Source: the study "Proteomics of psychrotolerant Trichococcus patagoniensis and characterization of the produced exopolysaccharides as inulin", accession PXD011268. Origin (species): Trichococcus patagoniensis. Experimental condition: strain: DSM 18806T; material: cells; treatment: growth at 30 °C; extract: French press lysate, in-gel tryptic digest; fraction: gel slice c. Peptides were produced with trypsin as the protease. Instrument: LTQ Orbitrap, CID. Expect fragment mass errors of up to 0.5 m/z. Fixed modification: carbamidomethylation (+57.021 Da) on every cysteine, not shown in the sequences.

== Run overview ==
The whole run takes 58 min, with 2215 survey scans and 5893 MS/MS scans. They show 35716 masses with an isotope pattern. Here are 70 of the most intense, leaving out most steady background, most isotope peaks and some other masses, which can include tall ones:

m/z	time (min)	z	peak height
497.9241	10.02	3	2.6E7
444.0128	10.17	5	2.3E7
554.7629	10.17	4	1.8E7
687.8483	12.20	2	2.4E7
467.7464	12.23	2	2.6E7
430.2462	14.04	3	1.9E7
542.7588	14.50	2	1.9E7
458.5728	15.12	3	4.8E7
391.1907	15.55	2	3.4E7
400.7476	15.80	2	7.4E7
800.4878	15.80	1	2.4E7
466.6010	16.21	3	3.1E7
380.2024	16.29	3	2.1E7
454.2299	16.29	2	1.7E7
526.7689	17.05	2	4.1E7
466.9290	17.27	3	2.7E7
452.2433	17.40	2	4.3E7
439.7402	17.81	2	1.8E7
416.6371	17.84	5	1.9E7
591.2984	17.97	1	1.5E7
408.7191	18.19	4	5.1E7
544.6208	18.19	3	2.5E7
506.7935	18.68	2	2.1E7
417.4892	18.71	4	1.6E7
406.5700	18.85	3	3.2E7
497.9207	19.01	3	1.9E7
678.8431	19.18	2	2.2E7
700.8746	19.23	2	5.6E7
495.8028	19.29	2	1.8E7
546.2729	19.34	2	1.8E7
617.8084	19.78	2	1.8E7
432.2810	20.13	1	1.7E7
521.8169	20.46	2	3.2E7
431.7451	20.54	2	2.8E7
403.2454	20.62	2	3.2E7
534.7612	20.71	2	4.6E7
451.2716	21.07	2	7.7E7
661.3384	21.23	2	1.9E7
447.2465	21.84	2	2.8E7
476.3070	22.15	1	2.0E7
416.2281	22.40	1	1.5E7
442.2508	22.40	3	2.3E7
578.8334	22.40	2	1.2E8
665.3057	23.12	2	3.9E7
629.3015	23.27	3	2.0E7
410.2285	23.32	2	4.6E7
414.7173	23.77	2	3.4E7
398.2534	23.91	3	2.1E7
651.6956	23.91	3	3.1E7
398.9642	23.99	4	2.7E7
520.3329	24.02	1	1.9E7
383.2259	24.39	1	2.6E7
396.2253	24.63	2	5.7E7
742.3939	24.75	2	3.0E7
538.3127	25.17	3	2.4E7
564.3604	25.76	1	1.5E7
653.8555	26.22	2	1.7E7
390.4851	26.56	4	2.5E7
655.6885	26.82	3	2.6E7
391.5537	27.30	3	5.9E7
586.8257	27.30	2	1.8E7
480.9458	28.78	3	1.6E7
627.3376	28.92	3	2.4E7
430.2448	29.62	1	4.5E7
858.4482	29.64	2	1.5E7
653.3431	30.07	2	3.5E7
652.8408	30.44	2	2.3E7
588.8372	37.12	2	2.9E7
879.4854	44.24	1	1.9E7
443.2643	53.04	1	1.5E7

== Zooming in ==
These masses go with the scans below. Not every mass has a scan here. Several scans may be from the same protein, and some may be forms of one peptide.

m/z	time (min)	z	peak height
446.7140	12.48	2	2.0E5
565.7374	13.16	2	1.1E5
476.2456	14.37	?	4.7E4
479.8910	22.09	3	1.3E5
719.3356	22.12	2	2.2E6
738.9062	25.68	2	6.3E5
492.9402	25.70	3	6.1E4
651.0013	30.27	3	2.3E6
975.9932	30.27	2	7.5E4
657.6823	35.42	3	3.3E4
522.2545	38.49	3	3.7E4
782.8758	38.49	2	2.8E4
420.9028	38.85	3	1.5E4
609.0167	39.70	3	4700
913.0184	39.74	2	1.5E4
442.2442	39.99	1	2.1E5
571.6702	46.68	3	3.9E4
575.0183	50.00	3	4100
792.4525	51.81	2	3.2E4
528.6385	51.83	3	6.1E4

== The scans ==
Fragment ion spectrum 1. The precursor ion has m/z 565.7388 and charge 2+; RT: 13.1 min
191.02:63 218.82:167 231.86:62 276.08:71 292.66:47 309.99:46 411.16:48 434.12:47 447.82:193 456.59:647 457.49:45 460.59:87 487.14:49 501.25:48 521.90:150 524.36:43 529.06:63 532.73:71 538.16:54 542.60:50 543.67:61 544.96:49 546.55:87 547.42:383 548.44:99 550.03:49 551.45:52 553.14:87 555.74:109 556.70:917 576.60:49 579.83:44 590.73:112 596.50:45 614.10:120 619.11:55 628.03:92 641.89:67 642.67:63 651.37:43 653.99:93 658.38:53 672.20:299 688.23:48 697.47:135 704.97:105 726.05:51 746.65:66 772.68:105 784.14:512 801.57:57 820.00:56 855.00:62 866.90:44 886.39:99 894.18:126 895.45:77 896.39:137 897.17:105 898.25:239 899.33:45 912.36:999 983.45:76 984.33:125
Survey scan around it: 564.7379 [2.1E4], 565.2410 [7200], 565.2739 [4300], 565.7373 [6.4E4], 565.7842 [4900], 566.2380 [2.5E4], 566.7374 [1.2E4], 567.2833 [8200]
Peaks accounted for: 191.02 a2, 218.82 b2, 276.08 y2, 434.12 b4, 447.82 y7-18^2+, 456.59 y7^2+, 556.70 precursor-18^2+, 697.47 y5, 784.14 y6, 912.36 y7, 984.33 b8
Candidate sequences:
  SMQSEYEEK	0.99
Protein: RpiR family transcriptional regulator (C8U37_12049, A0A2T5IDC1)

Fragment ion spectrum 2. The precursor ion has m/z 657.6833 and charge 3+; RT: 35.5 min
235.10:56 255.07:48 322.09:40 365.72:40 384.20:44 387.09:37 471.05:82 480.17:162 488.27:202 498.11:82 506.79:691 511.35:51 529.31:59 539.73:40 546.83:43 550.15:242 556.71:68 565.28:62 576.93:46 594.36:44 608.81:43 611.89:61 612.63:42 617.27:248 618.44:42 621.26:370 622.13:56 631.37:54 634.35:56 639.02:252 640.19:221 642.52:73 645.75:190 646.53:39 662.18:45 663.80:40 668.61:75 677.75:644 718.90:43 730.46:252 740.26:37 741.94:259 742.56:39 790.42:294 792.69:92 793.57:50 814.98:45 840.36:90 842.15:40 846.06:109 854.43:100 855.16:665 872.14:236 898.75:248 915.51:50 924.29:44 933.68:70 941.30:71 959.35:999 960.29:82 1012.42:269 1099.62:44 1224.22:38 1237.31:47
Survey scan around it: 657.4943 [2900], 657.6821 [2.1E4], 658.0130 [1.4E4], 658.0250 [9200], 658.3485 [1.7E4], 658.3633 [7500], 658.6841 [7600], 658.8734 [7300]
Peaks accounted for: 235.10 a2, 365.72 y6^2+, 387.09 y3, 471.05 b8-18^2+ or y4-17, 480.17 b8^2+, 488.27 y4, 498.11 y9-18^2+ or y9-17^2+, 506.79 y9^2+, 550.15 y10^2+, 617.27 y5, 618.44 y5 isotope, 621.26 b11^2+, 662.18 b5, 677.75 b12^2+, 730.46 y6, 742.56 b13^2+, 790.42 y14^2+, 792.69 b14^2+, 840.36 y7-18 or b15-18^2+, 846.06 y15-18^2+, 855.16 y15^2+, 872.14 b7, 898.75 b16^2+, 915.51 y8, 959.35 b8, 960.29 b8 isotope, 1012.42 y9, 1099.62 y10
Candidate sequences:
  DFENRPLSPGQIETIVR	0.99
Protein: FMN reductase (NADPH) (C8U37_1156, A0A2T5IGL7)

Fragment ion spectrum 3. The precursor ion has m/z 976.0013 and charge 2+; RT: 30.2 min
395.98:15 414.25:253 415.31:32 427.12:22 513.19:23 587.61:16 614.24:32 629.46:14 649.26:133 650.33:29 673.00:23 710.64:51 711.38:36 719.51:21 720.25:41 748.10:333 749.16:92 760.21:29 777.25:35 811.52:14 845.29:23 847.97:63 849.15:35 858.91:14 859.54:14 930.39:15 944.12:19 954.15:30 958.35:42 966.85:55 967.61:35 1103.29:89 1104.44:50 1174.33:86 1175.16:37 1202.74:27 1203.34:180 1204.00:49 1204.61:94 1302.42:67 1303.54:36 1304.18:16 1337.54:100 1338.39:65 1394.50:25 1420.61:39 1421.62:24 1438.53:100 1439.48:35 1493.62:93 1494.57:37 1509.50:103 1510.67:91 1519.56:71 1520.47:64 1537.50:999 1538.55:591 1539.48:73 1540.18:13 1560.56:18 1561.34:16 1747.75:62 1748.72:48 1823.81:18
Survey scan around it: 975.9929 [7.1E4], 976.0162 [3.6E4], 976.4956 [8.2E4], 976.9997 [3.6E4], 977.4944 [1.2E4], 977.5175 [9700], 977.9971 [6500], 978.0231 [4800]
Peaks accounted for: 414.25 y4, 415.31 y4 isotope, 513.19 y5, 614.24 y6, 649.26 b5, 650.33 b5 isotope, 720.25 a6, 748.10 b6, 749.16 b6 isotope, 760.21 y7-17, 777.25 y7, 845.29 b7, 966.85 precursor-18^2+, 1103.29 b9, 1104.44 b9 isotope, 1174.33 b10, 1175.16 b10 isotope, 1203.34 y11, 1302.42 y12, 1303.54 y12 isotope, 1337.54 b11, 1338.39 b11 isotope, 1420.61 b12-18, 1421.62 b12-18 isotope, 1438.53 b12, 1439.48 b12 isotope, 1509.50 a13, 1519.56 b13-18, 1537.50 b13, 1538.55 b13 isotope, 1747.75 b15, 1748.72 b15 isotope
Candidate sequences:
  SFREEVPEEAYTVPIGK	0.99
Protein: Pyruvate dehydrogenase E1 component beta subunit (C8U37_101218, A0A2T5IRC7)

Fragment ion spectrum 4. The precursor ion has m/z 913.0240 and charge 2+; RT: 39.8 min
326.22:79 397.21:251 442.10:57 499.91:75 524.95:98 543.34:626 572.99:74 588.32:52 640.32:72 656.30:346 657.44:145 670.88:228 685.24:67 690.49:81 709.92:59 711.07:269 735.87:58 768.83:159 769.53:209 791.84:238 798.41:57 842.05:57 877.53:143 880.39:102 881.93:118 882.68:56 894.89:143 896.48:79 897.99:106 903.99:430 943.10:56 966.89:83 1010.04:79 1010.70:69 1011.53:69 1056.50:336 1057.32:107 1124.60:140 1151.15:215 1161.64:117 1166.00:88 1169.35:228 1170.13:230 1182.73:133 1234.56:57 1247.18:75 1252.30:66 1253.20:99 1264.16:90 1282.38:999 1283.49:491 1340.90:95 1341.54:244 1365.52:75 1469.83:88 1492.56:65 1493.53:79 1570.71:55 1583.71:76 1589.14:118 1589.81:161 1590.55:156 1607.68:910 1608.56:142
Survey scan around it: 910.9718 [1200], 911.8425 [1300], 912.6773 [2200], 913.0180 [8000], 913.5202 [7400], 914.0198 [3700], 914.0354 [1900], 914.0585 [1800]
Peaks accounted for: 543.34 y5, 656.30 y6, 657.44 y6 isotope, 670.88 y13^2+, 690.49 b13^2+, 769.53 y7, 791.84 y15^2+, 903.99 precursor-18^2+, 1010.70 y9, 1056.50 b10, 1057.32 b10 isotope, 1169.35 b11, 1182.73 y11, 1282.38 b12, 1283.49 b12 isotope, 1340.90 y13, 1469.83 y14, 1589.81 b15-18, 1607.68 b15, 1608.56 b15 isotope
Candidate sequences:
  ELLESAGDKLILPIDAK	0.99
Protein: Phosphoglycerate kinase (pgk, A0A2T5IN96)

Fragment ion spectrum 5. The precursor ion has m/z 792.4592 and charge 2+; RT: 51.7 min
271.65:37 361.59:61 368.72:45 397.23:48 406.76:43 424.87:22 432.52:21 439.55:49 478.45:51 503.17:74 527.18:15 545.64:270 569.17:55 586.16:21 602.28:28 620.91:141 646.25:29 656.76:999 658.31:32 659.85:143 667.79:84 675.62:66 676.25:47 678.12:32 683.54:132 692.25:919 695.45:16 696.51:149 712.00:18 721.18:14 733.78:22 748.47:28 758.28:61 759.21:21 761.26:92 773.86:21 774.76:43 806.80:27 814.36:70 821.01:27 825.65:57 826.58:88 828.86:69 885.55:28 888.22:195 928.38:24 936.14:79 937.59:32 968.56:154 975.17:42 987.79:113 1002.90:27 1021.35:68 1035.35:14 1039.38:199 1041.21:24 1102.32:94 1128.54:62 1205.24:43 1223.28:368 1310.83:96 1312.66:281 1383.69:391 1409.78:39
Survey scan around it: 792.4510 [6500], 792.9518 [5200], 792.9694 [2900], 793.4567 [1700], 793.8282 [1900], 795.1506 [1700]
Peaks accounted for: 527.18 y5-18, 569.17 a6, 656.76 y12^2+, 658.31 y6, 683.54 y13-18^2+, 692.25 y13^2+, 696.51 b7, 888.22 y8, 987.79 y9, 1021.35 b10-18, 1039.38 b10, 1102.32 y10, 1223.28 b12, 1310.83 b13, 1312.66 y12, 1383.69 y13, 1409.78 b14
Candidate sequences:
  TVAPLDVETIIASVR	0.99
Protein: Pyruvate dehydrogenase E1 component beta subunit (C8U37_101218, A0A2T5IRC7)

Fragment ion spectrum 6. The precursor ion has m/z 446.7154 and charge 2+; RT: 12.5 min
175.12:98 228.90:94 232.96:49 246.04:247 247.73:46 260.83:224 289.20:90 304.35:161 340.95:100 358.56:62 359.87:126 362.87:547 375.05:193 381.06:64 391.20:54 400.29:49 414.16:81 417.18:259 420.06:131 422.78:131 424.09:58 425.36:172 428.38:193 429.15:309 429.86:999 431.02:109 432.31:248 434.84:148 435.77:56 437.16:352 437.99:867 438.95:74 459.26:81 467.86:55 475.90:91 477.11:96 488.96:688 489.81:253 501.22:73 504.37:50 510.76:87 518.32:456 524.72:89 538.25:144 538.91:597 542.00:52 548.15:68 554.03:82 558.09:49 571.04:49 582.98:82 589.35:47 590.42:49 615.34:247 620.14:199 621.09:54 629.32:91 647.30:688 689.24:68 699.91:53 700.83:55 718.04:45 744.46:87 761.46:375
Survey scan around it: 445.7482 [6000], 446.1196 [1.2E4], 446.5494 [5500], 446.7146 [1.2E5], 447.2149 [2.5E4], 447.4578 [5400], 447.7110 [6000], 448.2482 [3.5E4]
Peaks accounted for: 175.12 y1, 228.90 b2-17, 246.04 b2, 304.35 y2, 375.05 b3, 400.29 y3-17, 417.18 y3, 437.99 precursor-18^2+, 501.22 y4-17, 518.32 y4, 589.35 b5, 629.32 y5-18, 647.30 y5, 761.46 y6
Candidate sequences:
  MNETIER	0.90
Protein: FMN reductase (NADPH) (C8U37_1156, A0A2T5IGL7)

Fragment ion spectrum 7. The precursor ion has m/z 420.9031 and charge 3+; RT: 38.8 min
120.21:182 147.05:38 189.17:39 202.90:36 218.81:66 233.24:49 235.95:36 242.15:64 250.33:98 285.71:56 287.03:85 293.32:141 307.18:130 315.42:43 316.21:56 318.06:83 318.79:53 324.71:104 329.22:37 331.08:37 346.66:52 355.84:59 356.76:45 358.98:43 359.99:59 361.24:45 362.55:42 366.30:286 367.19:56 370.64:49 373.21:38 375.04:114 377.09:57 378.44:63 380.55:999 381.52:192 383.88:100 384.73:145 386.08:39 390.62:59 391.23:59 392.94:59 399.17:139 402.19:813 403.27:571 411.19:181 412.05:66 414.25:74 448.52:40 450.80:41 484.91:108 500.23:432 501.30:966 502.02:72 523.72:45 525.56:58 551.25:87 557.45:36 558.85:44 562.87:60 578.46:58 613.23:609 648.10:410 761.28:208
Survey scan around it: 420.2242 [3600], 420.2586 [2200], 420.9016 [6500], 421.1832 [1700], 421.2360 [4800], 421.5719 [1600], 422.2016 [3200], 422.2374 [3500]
Peaks accounted for: 147.05 y1, 307.18 b5^2+, 324.71 y5^2+, 380.55 b6^2+, 500.23 b4, 501.30 y4, 613.23 b5, 648.10 y5, 761.28 y6
Candidate sequences:
  RVPM[+15.9949]IFPWAK	0.95
Protein: Steroid 5-alpha reductase family enzyme (C8U37_10486, A0A2T5INR9)

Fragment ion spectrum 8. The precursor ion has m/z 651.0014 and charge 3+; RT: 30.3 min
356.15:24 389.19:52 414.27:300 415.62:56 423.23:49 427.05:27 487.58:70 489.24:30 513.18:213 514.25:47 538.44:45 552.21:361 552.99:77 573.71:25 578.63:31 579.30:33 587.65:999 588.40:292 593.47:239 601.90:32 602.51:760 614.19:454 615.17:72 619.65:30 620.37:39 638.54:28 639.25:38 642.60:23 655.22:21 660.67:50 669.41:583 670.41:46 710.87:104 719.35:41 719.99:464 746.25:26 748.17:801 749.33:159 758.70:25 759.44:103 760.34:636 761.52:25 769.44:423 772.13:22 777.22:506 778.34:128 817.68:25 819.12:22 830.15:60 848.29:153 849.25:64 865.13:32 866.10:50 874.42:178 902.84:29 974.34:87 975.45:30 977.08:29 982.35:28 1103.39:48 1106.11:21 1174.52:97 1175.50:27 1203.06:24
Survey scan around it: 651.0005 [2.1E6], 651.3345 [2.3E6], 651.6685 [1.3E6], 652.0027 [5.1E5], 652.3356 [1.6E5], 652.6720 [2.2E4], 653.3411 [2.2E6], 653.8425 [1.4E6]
Same neutral mass as scan 3, in a different charge state and at about the same time. The peaks in common include that scan's b6, b9, b10, y4, y5, y6 and y7.
Peaks accounted for: 414.27 y4, 487.58 b8^2+, 489.24 y9^2+, 513.18 y5, 514.25 y5 isotope, 552.21 b9^2+, 587.65 b10^2+, 593.47 y11-18^2+ or y11-17^2+, 602.51 y11^2+, 614.19 y6, 615.17 y6 isotope, 669.41 b11^2+, 710.87 b12-18^2+, 719.99 b12^2+, 748.17 b6, 749.33 b6 isotope, 760.34 b13-18^2+ or y7-17, 769.44 b13^2+, 777.22 y7, 778.34 y7 isotope, 848.29 y8, 849.25 y8 isotope, 874.42 b15^2+, 902.84 b16^2+, 974.34 b8, 975.45 b8 isotope, 1103.39 b9, 1174.52 b10, 1175.50 b10 isotope
Candidate sequences:
  SFREEVPEEAYTVPIGK	0.99
Protein: Pyruvate dehydrogenase E1 component beta subunit (C8U37_101218, A0A2T5IRC7)

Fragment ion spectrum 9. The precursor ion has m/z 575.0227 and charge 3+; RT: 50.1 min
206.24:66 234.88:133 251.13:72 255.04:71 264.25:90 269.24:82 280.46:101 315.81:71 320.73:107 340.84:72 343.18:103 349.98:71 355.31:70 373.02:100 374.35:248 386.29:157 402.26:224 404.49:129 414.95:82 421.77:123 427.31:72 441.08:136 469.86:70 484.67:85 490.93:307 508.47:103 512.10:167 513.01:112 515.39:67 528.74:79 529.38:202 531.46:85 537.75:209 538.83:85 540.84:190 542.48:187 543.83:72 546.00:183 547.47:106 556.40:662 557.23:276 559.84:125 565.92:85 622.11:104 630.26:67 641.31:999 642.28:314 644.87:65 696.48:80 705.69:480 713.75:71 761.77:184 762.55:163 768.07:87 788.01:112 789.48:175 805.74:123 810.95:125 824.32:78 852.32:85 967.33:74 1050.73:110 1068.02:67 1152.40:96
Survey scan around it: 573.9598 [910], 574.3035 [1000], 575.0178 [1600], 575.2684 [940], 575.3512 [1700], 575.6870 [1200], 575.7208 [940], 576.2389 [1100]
Peaks accounted for: 280.46 y5^2+, 315.81 y6^2+, 355.31 b7^2+, 469.86 b13^3+, 490.93 b9^2+, 547.47 b10^2+, 630.26 y6, 641.31 y12^2+, 705.69 y13^2+, 805.74 y15^2+, 824.32 b8
Candidate sequences:
  LSLKPVADRLAELLGK	0.99
Protein: Phosphoglycerate kinase (pgk, A0A2T5IN96)

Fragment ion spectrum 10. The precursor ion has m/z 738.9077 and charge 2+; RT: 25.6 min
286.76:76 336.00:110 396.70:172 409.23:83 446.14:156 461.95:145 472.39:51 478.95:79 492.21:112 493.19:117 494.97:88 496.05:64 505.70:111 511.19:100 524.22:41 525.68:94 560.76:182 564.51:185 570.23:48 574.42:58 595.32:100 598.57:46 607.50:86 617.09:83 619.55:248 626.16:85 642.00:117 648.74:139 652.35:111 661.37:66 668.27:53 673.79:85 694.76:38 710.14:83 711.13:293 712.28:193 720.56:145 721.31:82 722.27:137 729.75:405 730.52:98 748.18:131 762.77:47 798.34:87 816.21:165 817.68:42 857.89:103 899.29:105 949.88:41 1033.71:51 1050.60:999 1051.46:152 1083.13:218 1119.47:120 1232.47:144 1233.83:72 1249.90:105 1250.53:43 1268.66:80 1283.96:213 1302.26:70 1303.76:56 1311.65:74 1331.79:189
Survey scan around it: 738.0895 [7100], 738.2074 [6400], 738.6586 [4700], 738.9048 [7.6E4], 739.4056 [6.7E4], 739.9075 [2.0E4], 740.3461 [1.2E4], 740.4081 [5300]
Peaks accounted for: 409.23 b4-18, 446.14 y4, 525.68 y10^2+, 661.37 y6, 729.75 precursor-18^2+, 748.18 y7, 798.34 b8-18, 816.21 b8, 899.29 b9-18, 1050.60 y10, 1051.46 y10 isotope, 1232.47 y12-18, 1250.53 y12
Candidate sequences:
  IISITNSSTNSLAR	0.99
Protein: RpiR family transcriptional regulator (C8U37_12049, A0A2T5IDC1)

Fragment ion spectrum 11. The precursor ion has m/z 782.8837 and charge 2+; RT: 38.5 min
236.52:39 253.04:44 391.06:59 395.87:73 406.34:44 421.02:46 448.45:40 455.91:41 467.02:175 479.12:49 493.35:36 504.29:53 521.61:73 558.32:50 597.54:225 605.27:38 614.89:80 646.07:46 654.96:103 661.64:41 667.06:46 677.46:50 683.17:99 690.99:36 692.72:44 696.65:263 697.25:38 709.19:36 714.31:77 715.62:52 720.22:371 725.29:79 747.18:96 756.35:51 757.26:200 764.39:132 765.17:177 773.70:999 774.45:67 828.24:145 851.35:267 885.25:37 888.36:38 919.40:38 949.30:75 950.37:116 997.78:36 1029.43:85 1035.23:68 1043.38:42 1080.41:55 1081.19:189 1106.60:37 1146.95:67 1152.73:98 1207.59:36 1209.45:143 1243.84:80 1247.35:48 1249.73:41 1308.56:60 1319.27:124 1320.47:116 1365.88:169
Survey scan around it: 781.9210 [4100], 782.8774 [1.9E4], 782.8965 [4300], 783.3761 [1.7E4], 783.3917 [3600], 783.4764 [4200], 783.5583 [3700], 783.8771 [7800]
Peaks accounted for: 391.06 y3, 467.02 b6-17 or y8-18^2+, 504.29 y4, 605.27 y11^2+, 654.96 y12^2+, 683.17 y13^2+, 697.25 b8-17, 714.31 b8, 720.22 y6, 773.70 precursor-18^2+, 828.24 b9-17, 851.35 y7, 950.37 y8, 1043.38 b11-18, 1209.45 y11, 1308.56 y12
Candidate sequences:
  QAGVGAMVMSEISER	0.99
Protein: Pyruvate dehydrogenase E1 component beta subunit (C8U37_101218, A0A2T5IRC7)

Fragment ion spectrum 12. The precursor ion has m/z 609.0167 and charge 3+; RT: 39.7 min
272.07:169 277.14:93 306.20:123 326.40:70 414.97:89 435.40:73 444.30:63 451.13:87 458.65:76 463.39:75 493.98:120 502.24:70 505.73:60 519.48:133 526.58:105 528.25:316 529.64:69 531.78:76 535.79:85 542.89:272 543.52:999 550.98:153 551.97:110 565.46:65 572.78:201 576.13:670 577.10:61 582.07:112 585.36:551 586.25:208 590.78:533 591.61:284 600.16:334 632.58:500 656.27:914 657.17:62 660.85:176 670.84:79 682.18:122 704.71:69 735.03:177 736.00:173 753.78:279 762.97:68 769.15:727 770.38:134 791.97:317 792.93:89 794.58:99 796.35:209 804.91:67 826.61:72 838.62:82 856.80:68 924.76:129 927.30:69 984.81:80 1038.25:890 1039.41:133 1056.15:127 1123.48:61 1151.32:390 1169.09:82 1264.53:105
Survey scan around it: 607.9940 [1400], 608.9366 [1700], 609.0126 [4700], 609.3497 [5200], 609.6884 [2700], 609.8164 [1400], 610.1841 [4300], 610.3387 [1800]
The same neutral mass as scan 4, in a different charge state and at about the same time. The peaks in common include scan 4's y5, y6, y7, y13^2+ and y15^2+.
Peaks accounted for: 272.07 y5^2+, 505.73 y9^2+, 528.25 y15^3+, 543.52 y5, 576.13 b11-18^2+, 585.36 b11^2+, 656.27 y6, 657.17 y6 isotope, 670.84 y13^2+, 682.18 b7-18, 769.15 y7, 791.97 y15^2+, 1264.53 b12-18
Candidate sequences:
  ELLESAGDKLILPIDAK	0.99
Protein: Phosphoglycerate kinase (pgk, A0A2T5IN96)

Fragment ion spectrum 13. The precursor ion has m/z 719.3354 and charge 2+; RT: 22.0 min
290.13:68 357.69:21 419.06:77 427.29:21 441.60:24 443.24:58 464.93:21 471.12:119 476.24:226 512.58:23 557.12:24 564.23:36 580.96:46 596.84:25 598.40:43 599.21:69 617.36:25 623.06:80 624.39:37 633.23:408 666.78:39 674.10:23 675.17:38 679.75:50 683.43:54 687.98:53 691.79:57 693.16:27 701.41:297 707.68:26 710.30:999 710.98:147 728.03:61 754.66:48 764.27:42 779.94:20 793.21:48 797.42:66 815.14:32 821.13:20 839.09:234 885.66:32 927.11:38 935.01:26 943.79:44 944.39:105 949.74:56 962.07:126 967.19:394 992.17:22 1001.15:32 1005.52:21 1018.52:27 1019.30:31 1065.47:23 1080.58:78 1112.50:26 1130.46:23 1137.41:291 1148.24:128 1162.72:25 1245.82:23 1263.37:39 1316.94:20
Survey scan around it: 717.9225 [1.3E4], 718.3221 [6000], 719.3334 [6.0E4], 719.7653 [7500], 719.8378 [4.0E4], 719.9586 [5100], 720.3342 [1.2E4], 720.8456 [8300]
Peaks accounted for: 290.13 y2, 419.06 y3, 443.24 a5, 471.12 b5, 476.24 y4, 599.21 b6, 623.06 y5, 633.23 y11^2+, 693.16 y6-17, 815.14 b8, 821.13 y7-18, 839.09 y7, 944.39 b9-18, 962.07 b9, 967.19 y8, 1019.30 b10, 1130.46 b11-18, 1137.41 y10, 1148.24 b11, 1263.37 b12
Candidate sequences:
  ATQGLQESFGEDR	0.99
Protein: Pyruvate dehydrogenase E1 component beta subunit (C8U37_101218, A0A2T5IRC7)

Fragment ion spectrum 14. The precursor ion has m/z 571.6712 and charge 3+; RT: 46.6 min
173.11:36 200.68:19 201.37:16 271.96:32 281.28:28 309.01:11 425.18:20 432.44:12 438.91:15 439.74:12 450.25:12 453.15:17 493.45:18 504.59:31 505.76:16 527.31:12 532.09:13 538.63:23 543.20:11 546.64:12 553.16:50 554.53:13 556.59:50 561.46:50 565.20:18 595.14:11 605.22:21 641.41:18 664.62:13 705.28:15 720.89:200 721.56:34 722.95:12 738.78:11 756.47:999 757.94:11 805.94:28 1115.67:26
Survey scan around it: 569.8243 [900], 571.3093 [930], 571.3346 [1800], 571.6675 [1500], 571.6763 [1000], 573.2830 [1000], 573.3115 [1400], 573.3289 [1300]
Peaks accounted for: 173.11 a2, 271.96 b3, 504.59 y14^3+, 720.89 y13^2+, 756.47 y14^2+, 805.94 y15^2+, 1115.67 y10
Candidate sequences:
  TVAPLDVETIIASVRK picked at isotope +1	0.90
Protein: Pyruvate dehydrogenase E1 component beta subunit (C8U37_101218, A0A2T5IRC7)

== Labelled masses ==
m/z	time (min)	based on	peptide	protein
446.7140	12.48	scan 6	MNETIER	FMN reductase (NADPH) (A0A2T5IGL7)
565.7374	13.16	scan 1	SMQSEYEEK	RpiR family transcriptional regulator (A0A2T5IDC1)
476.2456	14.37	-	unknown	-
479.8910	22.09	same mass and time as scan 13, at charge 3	ATQGLQESFGEDR	Pyruvate dehydrogenase E1 component beta subunit (A0A2T5IRC7)
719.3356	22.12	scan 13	ATQGLQESFGEDR	Pyruvate dehydrogenase E1 component beta subunit (A0A2T5IRC7)
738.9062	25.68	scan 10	IISITNSSTNSLAR	RpiR family transcriptional regulator (A0A2T5IDC1)
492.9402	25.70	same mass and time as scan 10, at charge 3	IISITNSSTNSLAR	RpiR family transcriptional regulator (A0A2T5IDC1)
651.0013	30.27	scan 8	SFREEVPEEAYTVPIGK	Pyruvate dehydrogenase E1 component beta subunit (A0A2T5IRC7)
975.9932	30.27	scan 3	SFREEVPEEAYTVPIGK	Pyruvate dehydrogenase E1 component beta subunit (A0A2T5IRC7)
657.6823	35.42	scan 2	DFENRPLSPGQIETIVR	FMN reductase (NADPH) (A0A2T5IGL7)
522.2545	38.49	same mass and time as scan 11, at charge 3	QAGVGAMVMSEISER	Pyruvate dehydrogenase E1 component beta subunit (A0A2T5IRC7)
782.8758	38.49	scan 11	QAGVGAMVMSEISER	Pyruvate dehydrogenase E1 component beta subunit (A0A2T5IRC7)
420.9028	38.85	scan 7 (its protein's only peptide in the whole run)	RVPM[+15.9949]IFPWAK	Steroid 5-alpha reductase family enzyme (A0A2T5INR9) (rests on one peptide)
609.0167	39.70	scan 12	ELLESAGDKLILPIDAK	pgk
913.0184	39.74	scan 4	ELLESAGDKLILPIDAK	pgk
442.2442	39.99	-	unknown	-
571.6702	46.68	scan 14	TVAPLDVETIIASVRK picked at isotope +1	Pyruvate dehydrogenase E1 component beta subunit (A0A2T5IRC7)
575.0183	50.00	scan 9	LSLKPVADRLAELLGK	pgk
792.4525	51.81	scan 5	TVAPLDVETIIASVR	Pyruvate dehydrogenase E1 component beta subunit (A0A2T5IRC7)
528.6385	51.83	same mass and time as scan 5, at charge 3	TVAPLDVETIIASVR	Pyruvate dehydrogenase E1 component beta subunit (A0A2T5IRC7)

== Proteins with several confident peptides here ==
- Scans 1 and 10: 2 peptides of RpiR family transcriptional regulator (C8U37_12049, A0A2T5IDC1). These scans cover residues 92-100 and 188-201 of its 251 residues.
- Scans 2 and 6: 2 peptides of FMN reductase (NADPH) (C8U37_1156, A0A2T5IGL7). These scans cover residues 1-7 and 16-32 of its 249 residues.
- Scans 3, 5, 8, 11, 13 and 14: 5 peptides of Pyruvate dehydrogenase E1 component beta subunit (C8U37_101218, A0A2T5IRC7). These scans cover residues 40-52, 179-195, 238-253 and 266-280 of its 325 residues.
- Scans 4, 9 and 12: 2 peptides of Phosphoglycerate kinase (pgk, A0A2T5IN96). These scans cover residues 72-87 and 253-269 of its 396 residues.